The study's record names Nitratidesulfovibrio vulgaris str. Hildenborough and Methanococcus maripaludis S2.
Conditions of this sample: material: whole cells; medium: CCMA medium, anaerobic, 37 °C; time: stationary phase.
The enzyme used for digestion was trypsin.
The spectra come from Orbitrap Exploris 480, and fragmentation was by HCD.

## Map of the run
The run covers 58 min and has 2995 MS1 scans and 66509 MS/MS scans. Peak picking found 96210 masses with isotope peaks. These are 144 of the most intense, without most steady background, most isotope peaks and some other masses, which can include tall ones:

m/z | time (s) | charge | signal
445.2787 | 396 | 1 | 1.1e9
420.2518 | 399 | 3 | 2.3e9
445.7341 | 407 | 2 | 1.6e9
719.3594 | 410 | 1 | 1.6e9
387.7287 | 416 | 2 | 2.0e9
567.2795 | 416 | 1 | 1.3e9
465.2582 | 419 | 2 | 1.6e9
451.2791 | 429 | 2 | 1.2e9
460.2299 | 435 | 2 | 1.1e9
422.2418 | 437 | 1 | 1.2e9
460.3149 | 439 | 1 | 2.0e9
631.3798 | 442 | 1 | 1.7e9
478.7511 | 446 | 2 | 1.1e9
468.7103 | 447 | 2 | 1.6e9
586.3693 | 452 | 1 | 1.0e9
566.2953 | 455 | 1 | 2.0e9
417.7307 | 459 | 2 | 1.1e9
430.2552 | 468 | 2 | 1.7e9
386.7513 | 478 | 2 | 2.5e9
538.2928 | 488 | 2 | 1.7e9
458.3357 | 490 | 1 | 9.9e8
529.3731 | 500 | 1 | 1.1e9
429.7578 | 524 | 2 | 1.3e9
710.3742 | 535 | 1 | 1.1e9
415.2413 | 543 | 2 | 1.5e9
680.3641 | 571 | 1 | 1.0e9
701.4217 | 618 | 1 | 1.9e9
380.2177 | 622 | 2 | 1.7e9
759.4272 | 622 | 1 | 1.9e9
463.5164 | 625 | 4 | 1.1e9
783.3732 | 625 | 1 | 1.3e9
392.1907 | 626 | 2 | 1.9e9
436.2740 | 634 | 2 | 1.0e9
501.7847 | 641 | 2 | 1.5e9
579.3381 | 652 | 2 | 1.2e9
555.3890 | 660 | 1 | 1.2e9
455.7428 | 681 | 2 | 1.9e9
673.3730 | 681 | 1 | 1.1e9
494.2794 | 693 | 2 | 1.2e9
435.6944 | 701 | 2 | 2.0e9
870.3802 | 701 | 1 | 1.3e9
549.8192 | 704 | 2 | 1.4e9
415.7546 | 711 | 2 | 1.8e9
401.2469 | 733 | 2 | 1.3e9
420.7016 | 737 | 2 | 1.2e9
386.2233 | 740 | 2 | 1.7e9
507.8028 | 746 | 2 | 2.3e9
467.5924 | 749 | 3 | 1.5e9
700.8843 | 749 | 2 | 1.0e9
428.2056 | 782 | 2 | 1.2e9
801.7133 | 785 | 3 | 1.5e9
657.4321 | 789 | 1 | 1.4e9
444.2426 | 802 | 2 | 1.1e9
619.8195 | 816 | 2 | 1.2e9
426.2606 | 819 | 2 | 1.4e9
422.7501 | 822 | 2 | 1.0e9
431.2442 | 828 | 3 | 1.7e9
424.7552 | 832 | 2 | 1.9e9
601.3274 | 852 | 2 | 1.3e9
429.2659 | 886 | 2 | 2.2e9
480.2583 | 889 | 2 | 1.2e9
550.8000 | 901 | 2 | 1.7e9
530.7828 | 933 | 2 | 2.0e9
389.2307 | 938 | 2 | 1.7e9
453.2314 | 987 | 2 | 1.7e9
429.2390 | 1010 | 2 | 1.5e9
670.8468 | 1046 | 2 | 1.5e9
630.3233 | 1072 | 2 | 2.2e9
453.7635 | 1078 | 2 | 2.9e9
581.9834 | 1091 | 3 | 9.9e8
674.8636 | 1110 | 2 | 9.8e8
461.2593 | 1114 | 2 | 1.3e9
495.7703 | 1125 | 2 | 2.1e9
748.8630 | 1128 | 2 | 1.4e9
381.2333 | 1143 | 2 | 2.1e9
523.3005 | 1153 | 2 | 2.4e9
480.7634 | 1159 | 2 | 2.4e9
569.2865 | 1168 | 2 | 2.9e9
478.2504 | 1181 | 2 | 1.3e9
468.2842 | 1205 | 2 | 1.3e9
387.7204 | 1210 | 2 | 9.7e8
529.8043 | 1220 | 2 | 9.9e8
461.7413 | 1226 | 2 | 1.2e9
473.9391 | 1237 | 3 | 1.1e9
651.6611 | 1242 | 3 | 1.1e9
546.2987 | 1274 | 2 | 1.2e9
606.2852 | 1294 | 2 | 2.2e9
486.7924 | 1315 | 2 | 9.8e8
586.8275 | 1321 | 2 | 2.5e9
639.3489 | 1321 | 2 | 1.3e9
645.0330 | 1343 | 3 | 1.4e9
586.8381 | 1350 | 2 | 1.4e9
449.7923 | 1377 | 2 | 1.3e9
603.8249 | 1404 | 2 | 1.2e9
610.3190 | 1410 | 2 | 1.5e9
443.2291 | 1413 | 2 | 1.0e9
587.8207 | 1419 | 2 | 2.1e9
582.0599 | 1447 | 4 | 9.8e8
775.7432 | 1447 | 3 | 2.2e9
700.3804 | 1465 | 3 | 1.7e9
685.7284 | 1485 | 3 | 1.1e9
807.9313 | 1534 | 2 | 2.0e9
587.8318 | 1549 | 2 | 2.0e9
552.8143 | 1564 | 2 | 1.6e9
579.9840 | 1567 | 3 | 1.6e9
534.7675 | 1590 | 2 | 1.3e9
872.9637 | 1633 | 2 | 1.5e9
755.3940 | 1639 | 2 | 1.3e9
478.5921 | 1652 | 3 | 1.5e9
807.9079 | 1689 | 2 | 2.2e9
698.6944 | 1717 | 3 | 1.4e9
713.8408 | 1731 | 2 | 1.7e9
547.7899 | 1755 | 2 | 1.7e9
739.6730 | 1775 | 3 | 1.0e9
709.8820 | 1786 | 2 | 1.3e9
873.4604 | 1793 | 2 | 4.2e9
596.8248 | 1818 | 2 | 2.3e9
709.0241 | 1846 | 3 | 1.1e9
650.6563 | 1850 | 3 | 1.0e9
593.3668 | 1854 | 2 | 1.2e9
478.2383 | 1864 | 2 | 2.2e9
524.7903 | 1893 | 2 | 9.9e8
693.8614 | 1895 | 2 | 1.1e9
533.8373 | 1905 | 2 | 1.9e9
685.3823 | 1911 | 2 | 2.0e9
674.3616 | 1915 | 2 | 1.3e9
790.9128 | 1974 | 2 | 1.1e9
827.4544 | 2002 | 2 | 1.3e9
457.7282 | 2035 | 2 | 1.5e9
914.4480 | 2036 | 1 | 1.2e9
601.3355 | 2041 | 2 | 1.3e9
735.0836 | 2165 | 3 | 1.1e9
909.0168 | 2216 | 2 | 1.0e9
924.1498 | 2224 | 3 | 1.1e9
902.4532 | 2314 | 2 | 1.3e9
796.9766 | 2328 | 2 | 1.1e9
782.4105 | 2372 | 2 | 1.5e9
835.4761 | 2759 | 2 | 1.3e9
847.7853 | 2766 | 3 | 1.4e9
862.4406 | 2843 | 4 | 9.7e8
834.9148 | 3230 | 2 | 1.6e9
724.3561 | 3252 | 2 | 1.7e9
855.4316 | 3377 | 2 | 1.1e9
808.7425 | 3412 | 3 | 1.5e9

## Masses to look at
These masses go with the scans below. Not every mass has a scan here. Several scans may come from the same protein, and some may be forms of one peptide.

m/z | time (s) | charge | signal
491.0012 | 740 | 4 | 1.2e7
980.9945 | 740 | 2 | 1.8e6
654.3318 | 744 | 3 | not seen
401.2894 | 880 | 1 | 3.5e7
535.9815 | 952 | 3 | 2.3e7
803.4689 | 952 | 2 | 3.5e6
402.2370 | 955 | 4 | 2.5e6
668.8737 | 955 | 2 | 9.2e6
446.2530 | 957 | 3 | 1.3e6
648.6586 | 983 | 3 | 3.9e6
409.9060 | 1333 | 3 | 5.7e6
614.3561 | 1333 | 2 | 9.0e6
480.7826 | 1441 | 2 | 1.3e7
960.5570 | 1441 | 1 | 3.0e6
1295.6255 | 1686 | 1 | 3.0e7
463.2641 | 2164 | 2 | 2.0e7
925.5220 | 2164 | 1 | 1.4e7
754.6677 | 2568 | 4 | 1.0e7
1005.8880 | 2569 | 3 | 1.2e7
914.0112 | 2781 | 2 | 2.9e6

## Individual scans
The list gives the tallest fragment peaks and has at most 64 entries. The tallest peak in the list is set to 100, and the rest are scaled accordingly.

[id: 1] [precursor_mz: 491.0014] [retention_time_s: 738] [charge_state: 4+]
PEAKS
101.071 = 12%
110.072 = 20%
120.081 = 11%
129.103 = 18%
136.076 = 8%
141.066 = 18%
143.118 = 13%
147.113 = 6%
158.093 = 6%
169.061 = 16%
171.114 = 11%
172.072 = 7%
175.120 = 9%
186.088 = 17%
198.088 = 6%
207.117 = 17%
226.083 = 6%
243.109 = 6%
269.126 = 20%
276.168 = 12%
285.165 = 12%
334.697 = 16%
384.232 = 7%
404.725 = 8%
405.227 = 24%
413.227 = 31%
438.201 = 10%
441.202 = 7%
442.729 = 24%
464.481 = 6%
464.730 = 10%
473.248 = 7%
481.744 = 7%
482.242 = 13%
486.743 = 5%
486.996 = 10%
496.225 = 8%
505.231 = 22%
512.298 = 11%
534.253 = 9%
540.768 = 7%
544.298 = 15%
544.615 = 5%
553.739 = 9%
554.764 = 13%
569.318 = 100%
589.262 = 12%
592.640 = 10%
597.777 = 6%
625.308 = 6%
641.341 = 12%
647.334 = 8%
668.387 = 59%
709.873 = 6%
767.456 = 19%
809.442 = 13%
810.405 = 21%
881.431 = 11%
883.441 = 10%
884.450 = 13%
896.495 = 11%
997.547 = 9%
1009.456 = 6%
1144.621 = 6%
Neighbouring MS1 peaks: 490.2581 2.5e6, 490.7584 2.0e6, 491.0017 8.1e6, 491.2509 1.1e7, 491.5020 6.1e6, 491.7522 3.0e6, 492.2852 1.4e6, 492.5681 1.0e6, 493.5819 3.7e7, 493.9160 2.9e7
Possible peptides:
1. ANGAQTHHFTEVVGVHTR: 0.99
Annotation: 101.071 immonium Q, 110.072 immonium H, 120.081 immonium F, 158.093 a2, 169.061 b2-17, 172.072 internal-NG, 175.120 y1, 186.088 b2, 207.117 y3^2+, 226.083 b3-17, 243.109 b3, 276.168 y2, 285.165 y5^2+, 334.697 y6^2+, 384.232 y7^2+, 413.227 y3, 486.743 prec-17^4+, 486.996 prec-17^4+ isotope, 512.298 y4, 569.318 y5, 589.262 b11-17^2+, 592.640 y16^3+, 597.777 b11^2+, 641.341 y11^2+, 668.387 y6, 709.873 y12^2+, 767.456 y7, 896.495 y8, 997.547 y9, 1144.621 y10

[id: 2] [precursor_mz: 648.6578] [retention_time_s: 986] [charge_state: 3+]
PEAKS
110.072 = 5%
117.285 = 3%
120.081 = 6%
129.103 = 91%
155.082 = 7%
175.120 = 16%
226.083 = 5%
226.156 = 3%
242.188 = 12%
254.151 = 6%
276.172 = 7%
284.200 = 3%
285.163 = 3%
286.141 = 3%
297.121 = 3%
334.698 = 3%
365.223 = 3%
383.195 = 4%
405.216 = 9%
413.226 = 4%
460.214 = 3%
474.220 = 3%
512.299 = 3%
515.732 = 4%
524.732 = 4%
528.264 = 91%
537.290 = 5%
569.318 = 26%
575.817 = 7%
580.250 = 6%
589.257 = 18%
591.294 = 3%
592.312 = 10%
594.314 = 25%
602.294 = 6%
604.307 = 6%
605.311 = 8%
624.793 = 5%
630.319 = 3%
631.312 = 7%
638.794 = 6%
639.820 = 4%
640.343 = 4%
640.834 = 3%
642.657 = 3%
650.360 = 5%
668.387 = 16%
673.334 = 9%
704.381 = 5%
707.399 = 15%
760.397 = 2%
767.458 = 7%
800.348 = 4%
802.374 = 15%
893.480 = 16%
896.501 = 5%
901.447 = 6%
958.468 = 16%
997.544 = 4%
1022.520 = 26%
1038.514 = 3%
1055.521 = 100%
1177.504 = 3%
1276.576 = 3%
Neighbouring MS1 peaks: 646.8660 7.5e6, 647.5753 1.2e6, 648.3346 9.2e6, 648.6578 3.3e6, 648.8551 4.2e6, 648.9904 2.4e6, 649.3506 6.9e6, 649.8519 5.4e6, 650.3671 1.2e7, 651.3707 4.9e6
Relative to scan 1, the neutral mass is about 17.02 Da lighter. Shared peaks include scan 1's y4, y5, y5^2+, y6, y6^2+, y7, y8 and y9. Shifted by that mass, divided by the ion's charge: that scan's b3 to 226.083, b11^2+ to 589.257.
Possible peptides:
1. AN(-nh3)GAQTHHFTEVVGVHTR: 0.70
2. none of these: 0.30
Annotation: 110.072 immonium H, 120.081 immonium F, 175.120 y1, 226.083 b3, 276.172 y2, 285.163 y5^2+, 297.121 b4, 334.698 y6^2+, 413.226 y3, 512.299 y4, 515.732 b10-18^2+, 524.732 b10^2+, 569.318 y5, 580.250 b11-18^2+, 589.257 b11^2+, 638.794 b12^2+, 642.657 prec-18^3+, 668.387 y6, 760.397 y13^2+, 767.458 y7, 800.348 b8, 896.501 y8, 997.544 y9, 1177.504 b11, 1276.576 b12

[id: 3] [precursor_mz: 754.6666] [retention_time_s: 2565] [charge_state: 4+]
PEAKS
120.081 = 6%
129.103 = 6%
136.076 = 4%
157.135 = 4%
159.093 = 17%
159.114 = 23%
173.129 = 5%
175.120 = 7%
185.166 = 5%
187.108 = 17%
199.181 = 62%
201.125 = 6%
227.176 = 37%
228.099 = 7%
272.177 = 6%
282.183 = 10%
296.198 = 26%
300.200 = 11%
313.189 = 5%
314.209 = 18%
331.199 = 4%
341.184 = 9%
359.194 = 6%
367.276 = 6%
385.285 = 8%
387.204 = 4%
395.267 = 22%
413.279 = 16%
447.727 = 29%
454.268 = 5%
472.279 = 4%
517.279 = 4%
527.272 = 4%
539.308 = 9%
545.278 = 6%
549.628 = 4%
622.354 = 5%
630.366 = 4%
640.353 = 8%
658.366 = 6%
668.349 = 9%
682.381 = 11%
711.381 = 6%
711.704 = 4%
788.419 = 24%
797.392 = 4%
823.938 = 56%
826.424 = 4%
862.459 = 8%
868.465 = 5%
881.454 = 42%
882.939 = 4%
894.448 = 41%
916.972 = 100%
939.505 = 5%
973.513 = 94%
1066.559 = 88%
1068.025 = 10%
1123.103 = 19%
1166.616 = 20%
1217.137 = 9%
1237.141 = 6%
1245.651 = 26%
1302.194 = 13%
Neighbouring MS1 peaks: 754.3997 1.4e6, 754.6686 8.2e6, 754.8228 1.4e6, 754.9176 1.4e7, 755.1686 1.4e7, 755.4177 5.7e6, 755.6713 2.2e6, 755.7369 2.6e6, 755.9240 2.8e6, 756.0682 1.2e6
Possible peptides:
1. ILSVLGTSLWLADAPDRLSIPEEHVQR: 0.99
Annotation: 159.093 immonium W, 159.114 internal-SV-28, 173.129 internal-LS-28, 175.120 y1, 187.108 internal-SV, 199.181 a2, 201.125 internal-LS, 227.176 b2, 296.198 b3-18, 314.209 b3, 359.194 internal-LGTS, 385.285 a4, 387.204 internal-SLW, 395.267 b4-18, 413.279 b4, 447.727 y7^2+, 539.308 y4, 549.628 y14^3+, 668.349 y5, 682.381 y11^2+, 711.381 y18^3+, 788.419 y13^2+, 797.392 y6, 823.938 y14^2+, 868.465 y23^3+, 881.454 y15^2+, 894.448 y7, 916.972 y16^2+, 973.513 y17^2+, 1066.559 y18^2+, 1123.103 y19^2+, 1166.616 y20^2+, 1217.137 y21^2+, 1237.141 y22-17^2+, 1245.651 y22^2+, 1302.194 y23^2+

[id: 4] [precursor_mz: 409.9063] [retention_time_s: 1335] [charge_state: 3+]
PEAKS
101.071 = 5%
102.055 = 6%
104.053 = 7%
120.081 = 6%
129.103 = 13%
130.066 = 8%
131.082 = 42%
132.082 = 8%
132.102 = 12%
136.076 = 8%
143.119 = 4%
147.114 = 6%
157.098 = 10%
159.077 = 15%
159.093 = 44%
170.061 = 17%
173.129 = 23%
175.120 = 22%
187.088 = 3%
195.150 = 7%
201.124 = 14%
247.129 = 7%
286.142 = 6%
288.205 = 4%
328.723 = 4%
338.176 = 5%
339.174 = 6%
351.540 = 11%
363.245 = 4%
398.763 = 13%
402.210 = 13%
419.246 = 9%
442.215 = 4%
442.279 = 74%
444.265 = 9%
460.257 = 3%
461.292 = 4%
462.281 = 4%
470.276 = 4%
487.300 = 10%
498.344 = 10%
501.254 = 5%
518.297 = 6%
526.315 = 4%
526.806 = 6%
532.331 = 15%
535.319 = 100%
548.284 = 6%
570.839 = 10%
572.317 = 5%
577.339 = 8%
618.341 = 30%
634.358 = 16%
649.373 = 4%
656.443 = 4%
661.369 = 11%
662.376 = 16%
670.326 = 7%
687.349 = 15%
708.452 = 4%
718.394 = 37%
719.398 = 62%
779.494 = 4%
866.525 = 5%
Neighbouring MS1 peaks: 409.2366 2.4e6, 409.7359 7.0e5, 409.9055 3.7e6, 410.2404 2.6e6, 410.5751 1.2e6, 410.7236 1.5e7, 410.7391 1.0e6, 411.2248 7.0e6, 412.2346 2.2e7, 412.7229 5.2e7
Possible peptides:
1. SAWSAARPLIR: 0.99
Annotation: 131.082 a2, 159.077 b2, 159.093 immonium W, 175.120 y1, 288.205 y2, 363.245 y6^2+, 398.763 y7^2+, 442.279 y8^2+, 498.344 y4, 518.297 b10-18^2+, 526.315 y9-18^2+, 526.806 y9-17^2+, 535.319 y9^2+, 570.839 y10^2+, 708.452 y6-17, 779.494 y7-17, 866.525 y8-17
Probably co-isolated: VGELMLR [z=2] - 157.098 b2, 286.142 b3, 419.246 y3, 532.331 y4, 661.369 y5, 718.394 y6

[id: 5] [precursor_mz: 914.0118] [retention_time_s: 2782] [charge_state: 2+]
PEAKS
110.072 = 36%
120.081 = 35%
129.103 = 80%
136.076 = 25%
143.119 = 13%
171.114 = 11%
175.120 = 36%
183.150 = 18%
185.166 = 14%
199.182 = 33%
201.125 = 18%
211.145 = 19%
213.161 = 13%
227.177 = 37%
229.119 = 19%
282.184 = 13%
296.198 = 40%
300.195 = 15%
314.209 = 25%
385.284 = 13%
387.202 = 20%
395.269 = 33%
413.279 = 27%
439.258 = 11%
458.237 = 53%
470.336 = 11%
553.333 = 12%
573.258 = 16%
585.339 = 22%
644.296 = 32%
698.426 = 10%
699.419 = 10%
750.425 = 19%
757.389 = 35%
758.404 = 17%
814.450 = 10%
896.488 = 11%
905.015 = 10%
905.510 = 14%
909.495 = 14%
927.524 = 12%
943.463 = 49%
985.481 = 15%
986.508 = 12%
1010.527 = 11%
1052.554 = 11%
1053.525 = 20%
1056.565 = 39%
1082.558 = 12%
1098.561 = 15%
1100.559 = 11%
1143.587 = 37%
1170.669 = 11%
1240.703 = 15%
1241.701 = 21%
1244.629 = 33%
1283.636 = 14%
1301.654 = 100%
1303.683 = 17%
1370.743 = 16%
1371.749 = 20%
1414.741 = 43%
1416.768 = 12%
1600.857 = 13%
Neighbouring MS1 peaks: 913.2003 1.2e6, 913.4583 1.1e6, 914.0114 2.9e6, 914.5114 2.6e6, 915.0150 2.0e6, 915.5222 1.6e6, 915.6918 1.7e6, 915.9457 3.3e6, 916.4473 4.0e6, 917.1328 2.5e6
Compared with scan 3, the neutral mass is about 1188.63 Da lighter. Shared peaks include that scan's b2, b3, b4 and y1.
Possible peptides:
1. ILSVLGTSLWLADAPDR: 0.99
Annotation: 143.119 internal-LG-28, 171.114 internal-LG, 175.120 y1, 185.166 internal-VL-28, 199.182 a2, 201.125 internal-LS, 213.161 internal-VL, 227.177 b2, 282.184 internal-LSV-18, 296.198 b3-18, 300.195 internal-LSV, 314.209 b3, 385.284 a4, 387.202 y3, 395.269 b4-18, 413.279 b4, 458.237 y4, 573.258 y5, 644.296 y6, 757.389 y7, 905.015 prec-18^2+, 905.510 prec-18^2+ isotope, 943.463 y8, 1056.565 y9, 1143.587 y10, 1244.629 y11, 1283.636 y12-18, 1301.654 y12, 1414.741 y13, 1600.857 y15

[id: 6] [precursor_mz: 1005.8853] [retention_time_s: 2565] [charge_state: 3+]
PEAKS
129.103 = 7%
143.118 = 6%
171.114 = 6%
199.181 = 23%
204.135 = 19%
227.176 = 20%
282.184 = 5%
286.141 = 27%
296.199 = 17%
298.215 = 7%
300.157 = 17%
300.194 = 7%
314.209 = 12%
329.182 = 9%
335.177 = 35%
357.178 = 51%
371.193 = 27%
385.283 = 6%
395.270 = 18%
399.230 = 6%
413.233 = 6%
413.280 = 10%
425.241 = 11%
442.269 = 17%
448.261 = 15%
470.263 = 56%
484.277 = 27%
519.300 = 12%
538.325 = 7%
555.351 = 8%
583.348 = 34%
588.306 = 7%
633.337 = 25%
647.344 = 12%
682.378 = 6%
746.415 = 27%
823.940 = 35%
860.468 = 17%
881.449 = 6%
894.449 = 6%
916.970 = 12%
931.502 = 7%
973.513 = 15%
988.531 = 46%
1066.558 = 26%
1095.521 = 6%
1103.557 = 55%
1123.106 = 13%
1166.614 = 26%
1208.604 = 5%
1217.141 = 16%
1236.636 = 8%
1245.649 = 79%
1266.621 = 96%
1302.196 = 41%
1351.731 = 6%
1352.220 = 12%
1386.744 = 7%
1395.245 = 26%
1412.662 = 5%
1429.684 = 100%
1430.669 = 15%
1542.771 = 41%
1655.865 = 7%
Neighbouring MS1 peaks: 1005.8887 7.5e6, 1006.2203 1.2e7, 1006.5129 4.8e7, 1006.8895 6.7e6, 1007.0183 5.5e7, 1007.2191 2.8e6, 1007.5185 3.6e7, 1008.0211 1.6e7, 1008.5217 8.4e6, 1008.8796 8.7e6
The same neutral mass as scan 3, at another charge and at about the same time. The peaks in common include that scan's y16^2+, y17^2+, y18^2+, y19^2+, y20^2+, y21^2+, y22^2+ and y23^2+.
Possible peptides:
1. ILSVLGTSLWLADAPDRLSIPEEHVQR: 0.99
Annotation: 199.181 a2, 227.176 b2, 282.184 internal-LSV-18, 296.199 b3-18, 300.157 internal-LAD, 300.194 internal-LSV, 314.209 b3, 371.193 internal-LADA, 385.283 a4, 395.270 b4-18, 413.280 b4, 682.378 y11^2+, 823.940 y14^2+, 881.449 y15^2+, 894.449 y7, 916.970 y16^2+, 973.513 y17^2+, 1066.558 y18^2+, 1123.106 y19^2+, 1166.614 y20^2+, 1217.141 y21^2+, 1236.636 y22-18^2+, 1245.649 y22^2+, 1302.196 y23^2+, 1351.731 y24^2+, 1386.744 y25-17^2+, 1395.245 y25^2+
Probably co-isolated: AVDALLYYDGANLNAIMGK [z=2] - 171.114 b2, 204.135 y2, 286.141 b3, 335.177 y3, 357.178 b4, 448.261 y4, 470.263 b5, 519.300 y5, 583.348 b6, 746.415 b7, 860.468 y8, 988.531 y10, 1103.557 y11, 1266.621 y12, 1429.684 y13, 1542.771 y14, 1655.865 y15

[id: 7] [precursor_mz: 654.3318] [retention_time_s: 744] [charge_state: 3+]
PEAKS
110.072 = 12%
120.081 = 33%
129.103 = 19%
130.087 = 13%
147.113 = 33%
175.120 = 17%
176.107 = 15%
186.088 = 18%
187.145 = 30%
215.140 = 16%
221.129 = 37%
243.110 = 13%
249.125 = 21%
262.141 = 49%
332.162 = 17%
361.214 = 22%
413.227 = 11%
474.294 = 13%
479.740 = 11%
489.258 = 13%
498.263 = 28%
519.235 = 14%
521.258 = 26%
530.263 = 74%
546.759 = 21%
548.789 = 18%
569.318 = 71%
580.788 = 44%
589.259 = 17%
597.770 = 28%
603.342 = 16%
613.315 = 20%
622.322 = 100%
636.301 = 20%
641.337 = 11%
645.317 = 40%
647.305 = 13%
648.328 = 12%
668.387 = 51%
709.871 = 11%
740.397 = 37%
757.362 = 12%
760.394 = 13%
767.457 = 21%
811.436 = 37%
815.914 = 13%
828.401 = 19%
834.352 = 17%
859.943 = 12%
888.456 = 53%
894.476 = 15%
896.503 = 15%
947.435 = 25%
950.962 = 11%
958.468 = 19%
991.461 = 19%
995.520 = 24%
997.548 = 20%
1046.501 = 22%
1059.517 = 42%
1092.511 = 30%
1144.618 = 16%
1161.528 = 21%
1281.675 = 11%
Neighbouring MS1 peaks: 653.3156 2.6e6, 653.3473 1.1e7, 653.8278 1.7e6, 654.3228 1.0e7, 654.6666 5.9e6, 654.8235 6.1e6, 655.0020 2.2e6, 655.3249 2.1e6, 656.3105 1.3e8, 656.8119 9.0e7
Same neutral mass as scan 1, at another charge and at about the same time. Recurring here: that scan's y5, y6, y7, y8, y9, y10, y11^2+ and y12^2+.
Possible peptides:
1. ANGAQTHHFTEVVGVHTR: 0.99
Annotation: 110.072 immonium H, 120.081 immonium F, 175.120 y1, 186.088 b2, 243.110 b3, 413.227 y3, 569.318 y5, 589.259 b11-17^2+, 597.770 b11^2+, 641.337 y11^2+, 647.305 b12^2+, 648.328 prec-18^3+, 668.387 y6, 709.871 y12^2+, 760.394 y13^2+, 767.457 y7, 815.914 y14-17^2+, 859.943 y15^2+, 888.456 y16^2+, 896.503 y8, 997.548 y9, 1144.618 y10, 1281.675 y11
Probably co-isolated: FTTM(ox)AHEIVDK [z=2] - 147.113 y1, 249.125 b2, 262.141 y2, 474.294 y4, 603.342 y5, 740.397 y6, 811.436 y7, 834.352 b7, 947.435 b8, 958.468 y8, 1046.501 b9, 1059.517 y9, 1161.528 b10

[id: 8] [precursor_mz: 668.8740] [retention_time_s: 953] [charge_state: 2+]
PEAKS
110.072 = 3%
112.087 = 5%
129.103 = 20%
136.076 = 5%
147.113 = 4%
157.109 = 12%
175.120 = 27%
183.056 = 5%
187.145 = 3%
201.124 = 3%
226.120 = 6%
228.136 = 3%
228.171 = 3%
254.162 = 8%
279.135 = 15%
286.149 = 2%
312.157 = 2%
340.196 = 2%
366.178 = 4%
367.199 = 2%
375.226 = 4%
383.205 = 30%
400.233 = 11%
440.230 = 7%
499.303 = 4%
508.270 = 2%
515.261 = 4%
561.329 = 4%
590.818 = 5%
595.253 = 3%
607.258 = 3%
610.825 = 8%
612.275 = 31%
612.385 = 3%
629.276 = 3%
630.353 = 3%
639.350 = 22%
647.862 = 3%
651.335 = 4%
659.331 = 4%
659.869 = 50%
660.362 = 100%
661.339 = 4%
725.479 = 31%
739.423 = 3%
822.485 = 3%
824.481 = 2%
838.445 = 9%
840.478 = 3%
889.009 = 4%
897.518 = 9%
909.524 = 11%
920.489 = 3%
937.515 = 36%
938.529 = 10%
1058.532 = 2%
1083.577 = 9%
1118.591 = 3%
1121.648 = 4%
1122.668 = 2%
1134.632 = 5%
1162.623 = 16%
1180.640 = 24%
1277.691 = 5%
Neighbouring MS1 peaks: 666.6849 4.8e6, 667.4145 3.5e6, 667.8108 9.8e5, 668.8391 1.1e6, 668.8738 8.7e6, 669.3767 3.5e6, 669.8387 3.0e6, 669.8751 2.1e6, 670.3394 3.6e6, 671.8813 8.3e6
Possible peptides:
1. RPGEGDIIVPQR: 0.99
Annotation: 112.087 immonium R-17, 157.109 y1-18, 175.120 y1, 226.120 internal-PQ, 254.162 b2, 286.149 y2-17, 383.205 y3-17, 400.233 y3, 440.230 b4, 499.303 y4, 590.818 y11^2+, 595.253 b6-17, 612.275 b6, 612.385 y5, 659.869 prec-18^2+, 660.362 prec-17^2+, 725.479 y6, 822.485 y7-18, 838.445 b8, 897.518 y8, 909.524 a9, 920.489 b9-17, 937.515 b9, 1083.577 y10, 1134.632 a11, 1162.623 b11, 1180.640 y11

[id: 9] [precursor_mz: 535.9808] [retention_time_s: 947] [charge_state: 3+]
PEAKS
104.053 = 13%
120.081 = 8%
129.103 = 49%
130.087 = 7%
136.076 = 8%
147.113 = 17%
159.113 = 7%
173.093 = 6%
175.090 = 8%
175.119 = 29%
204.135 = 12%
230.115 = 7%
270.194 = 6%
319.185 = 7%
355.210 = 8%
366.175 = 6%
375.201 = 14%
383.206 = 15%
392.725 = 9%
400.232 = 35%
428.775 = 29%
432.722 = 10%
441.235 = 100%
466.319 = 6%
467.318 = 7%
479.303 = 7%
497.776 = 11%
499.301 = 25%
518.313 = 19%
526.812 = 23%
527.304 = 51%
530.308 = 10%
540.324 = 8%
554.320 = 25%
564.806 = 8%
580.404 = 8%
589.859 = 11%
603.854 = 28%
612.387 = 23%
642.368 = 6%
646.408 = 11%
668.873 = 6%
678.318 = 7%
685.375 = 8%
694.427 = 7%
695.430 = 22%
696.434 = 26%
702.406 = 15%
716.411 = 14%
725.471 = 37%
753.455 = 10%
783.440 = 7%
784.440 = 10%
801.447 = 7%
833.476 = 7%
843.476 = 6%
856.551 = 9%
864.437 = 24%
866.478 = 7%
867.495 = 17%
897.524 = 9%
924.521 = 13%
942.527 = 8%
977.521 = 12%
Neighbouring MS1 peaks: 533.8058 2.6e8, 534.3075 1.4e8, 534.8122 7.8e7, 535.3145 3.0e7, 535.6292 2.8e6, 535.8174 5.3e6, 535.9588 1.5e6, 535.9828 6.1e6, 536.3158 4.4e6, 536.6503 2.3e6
Relative to scan 8, this peptide measures about 269.19 Da heavier. Shared peaks include that scan's y1, y3, y4, y5, y6 and y8.
Possible peptides:
1. LRRPGEGDIIVPQR: 0.99
Annotation: 175.119 y1, 270.194 b2, 355.210 b6^2+, 383.206 y3-17, 400.232 y3, 432.722 b8-17^2+, 441.235 b8^2+, 497.776 b9^2+, 499.301 y4, 530.308 prec-17^3+, 554.320 b10^2+, 603.854 b11^2+, 612.387 y5, 668.873 y12^2+, 716.411 b13^2+, 725.471 y6, 864.437 b8-17, 897.524 y8, 977.521 b9-17

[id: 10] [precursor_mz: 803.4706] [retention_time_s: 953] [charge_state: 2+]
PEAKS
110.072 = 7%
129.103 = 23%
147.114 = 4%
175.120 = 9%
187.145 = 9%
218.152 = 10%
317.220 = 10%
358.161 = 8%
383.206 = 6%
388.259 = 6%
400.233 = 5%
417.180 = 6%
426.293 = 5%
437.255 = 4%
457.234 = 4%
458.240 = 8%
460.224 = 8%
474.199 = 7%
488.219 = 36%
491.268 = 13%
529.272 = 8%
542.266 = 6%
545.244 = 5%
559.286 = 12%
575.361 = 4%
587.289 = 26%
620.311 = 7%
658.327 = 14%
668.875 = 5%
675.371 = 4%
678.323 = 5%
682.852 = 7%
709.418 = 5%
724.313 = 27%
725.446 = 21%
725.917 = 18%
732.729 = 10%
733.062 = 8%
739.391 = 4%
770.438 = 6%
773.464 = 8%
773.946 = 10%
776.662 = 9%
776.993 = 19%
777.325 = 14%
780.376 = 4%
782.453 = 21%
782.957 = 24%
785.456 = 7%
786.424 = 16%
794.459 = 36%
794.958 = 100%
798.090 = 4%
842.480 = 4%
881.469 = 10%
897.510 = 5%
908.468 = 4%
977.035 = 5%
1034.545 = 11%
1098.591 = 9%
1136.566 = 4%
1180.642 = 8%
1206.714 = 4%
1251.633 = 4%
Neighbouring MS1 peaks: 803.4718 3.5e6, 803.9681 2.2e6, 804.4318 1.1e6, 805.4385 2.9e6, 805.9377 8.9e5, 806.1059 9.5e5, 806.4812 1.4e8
Same neutral mass as scan 9, in a different charge state and at about the same time. Recurring here: that scan's y1, y3, y8 and y12^2+.
Possible peptides:
1. LRRPGEGDIIVPQR: 0.90
Annotation: 175.120 y1, 383.206 y3-17, 400.233 y3, 426.293 b3, 668.875 y12^2+, 709.418 b6, 794.459 prec-18^2+, 794.958 prec-17^2+, 881.469 b8, 897.510 y8, 1180.642 y11, 1206.714 b11

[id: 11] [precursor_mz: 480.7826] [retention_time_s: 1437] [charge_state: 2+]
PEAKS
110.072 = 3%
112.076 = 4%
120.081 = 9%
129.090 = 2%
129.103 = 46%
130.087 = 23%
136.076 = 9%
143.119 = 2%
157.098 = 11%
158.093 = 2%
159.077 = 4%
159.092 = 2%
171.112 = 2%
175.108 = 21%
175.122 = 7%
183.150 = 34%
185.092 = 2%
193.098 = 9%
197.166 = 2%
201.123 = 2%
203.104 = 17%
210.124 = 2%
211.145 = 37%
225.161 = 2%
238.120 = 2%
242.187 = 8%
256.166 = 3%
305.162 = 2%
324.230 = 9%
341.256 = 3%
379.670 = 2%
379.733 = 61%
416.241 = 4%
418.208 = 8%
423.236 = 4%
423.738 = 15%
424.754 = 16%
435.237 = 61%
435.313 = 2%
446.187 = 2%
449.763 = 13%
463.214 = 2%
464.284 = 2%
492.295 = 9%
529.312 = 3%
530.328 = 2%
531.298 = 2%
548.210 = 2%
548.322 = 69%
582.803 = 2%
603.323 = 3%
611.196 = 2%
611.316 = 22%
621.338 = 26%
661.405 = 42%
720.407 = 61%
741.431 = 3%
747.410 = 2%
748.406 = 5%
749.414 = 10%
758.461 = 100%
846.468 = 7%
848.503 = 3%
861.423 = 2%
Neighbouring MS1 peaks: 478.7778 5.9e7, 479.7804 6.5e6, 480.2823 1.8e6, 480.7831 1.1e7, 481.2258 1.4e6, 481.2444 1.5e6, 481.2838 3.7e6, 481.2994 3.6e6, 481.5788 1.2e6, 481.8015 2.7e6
Possible peptides:
1. TTPLLPYR: 0.99
Annotation: 136.076 immonium Y, 158.093 y1-17, 175.108 a2, 175.122 y1, 183.150 internal-PL-28, 185.092 b2-18, 203.104 b2, 211.145 internal-PL, 324.230 internal-PLL, 379.733 y6^2+, 418.208 y3-17, 435.237 y3, 531.298 y4-17, 548.322 y4, 661.405 y5, 741.431 y6-17, 758.461 y6

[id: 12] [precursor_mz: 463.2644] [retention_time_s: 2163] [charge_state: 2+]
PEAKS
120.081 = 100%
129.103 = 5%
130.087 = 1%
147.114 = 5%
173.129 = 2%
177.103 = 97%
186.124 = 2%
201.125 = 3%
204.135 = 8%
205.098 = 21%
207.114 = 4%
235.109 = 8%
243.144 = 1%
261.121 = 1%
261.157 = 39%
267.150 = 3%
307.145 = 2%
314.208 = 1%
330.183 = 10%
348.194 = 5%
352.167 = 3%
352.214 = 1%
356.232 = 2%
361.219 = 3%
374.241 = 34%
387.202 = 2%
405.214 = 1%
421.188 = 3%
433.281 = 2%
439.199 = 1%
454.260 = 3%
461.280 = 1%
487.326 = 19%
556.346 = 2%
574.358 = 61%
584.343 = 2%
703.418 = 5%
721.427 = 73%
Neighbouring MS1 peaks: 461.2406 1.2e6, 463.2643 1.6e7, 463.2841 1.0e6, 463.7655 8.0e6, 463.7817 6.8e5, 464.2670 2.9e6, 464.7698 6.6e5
Possible peptides:
1. GFFSIIGGK: 0.99
Annotation: 120.081 immonium F, 129.103 y1-18, 130.087 y1-17, 147.114 y1, 173.129 internal-SI-28, 177.103 a2, 186.124 y2-18, 201.125 internal-SI, 204.135 y2, 205.098 b2, 207.114 internal-FS-28, 235.109 internal-FS, 243.144 y3-18, 261.157 y3, 314.208 internal-SII, 330.183 internal-FSI-18, 348.194 internal-FSI, 352.167 b3, 352.214 y7-18^2+, 356.232 y4-18, 361.219 y7^2+, 374.241 y4, 421.188 b4-18, 439.199 b4, 454.260 prec-18^2+, 461.280 internal-FSII, 487.326 y5, 556.346 y6-18, 574.358 y6, 703.418 y7-18, 721.427 y7

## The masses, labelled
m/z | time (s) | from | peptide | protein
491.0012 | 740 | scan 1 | ANGAQTHHFTEVVGVHTR | Anaerobic glycerol-3-phosphate dehydrogenase, subunit A, truncation (Q728D0)
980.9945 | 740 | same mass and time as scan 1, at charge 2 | ANGAQTHHFTEVVGVHTR | Anaerobic glycerol-3-phosphate dehydrogenase, subunit A, truncation (Q728D0)
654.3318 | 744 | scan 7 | ANGAQTHHFTEVVGVHTR | Anaerobic glycerol-3-phosphate dehydrogenase, subunit A, truncation (Q728D0)
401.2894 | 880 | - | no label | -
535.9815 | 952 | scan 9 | LRRPGEGDIIVPQR | Anaerobic glycerol-3-phosphate dehydrogenase, subunit A, truncation (Q728D0)
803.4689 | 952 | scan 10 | LRRPGEGDIIVPQR | Anaerobic glycerol-3-phosphate dehydrogenase, subunit A, truncation (Q728D0)
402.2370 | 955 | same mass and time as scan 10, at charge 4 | LRRPGEGDIIVPQR | Anaerobic glycerol-3-phosphate dehydrogenase, subunit A, truncation (Q728D0)
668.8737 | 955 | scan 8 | RPGEGDIIVPQR | Anaerobic glycerol-3-phosphate dehydrogenase, subunit A, truncation (Q728D0)
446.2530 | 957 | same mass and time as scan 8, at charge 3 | RPGEGDIIVPQR | Anaerobic glycerol-3-phosphate dehydrogenase, subunit A, truncation (Q728D0)
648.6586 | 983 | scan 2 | AN(-nh3)GAQTHHFTEVVGVHTR (uncertain) | Anaerobic glycerol-3-phosphate dehydrogenase, subunit A, truncation (Q728D0), if the peptide is right
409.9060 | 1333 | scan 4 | SAWSAARPLIR | Anaerobic glycerol-3-phosphate dehydrogenase, subunit A, truncation (Q728D0)
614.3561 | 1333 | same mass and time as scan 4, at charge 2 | SAWSAARPLIR | Anaerobic glycerol-3-phosphate dehydrogenase, subunit A, truncation (Q728D0)
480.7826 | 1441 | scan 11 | TTPLLPYR | Anaerobic glycerol-3-phosphate dehydrogenase, subunit A, truncation (Q728D0)
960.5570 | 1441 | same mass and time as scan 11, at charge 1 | TTPLLPYR | Anaerobic glycerol-3-phosphate dehydrogenase, subunit A, truncation (Q728D0)
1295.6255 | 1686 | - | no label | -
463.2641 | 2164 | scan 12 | GFFSIIGGK | Anaerobic glycerol-3-phosphate dehydrogenase, subunit A, truncation (Q728D0)
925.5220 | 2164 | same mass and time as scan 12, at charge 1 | GFFSIIGGK | Anaerobic glycerol-3-phosphate dehydrogenase, subunit A, truncation (Q728D0)
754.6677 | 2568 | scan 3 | ILSVLGTSLWLADAPDRLSIPEEHVQR | Anaerobic glycerol-3-phosphate dehydrogenase, subunit A, truncation (Q728D0)
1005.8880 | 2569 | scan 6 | ILSVLGTSLWLADAPDRLSIPEEHVQR | Anaerobic glycerol-3-phosphate dehydrogenase, subunit A, truncation (Q728D0)
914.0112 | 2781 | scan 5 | ILSVLGTSLWLADAPDR | Anaerobic glycerol-3-phosphate dehydrogenase, subunit A, truncation (Q728D0)

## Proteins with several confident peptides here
- Scans 1, 3, 4, 5, 6, 7, 8, 9, 10, 11 and 12: 8 peptides of Anaerobic glycerol-3-phosphate dehydrogenase, subunit A, truncation (DVU_2673, Q728D0, Nitratidesulfovibrio vulgaris). These scans cover residues 156-173, 241-281, 300-310, 337-345 and 377-384 of its 389 residues. Scan 2 may belong here too.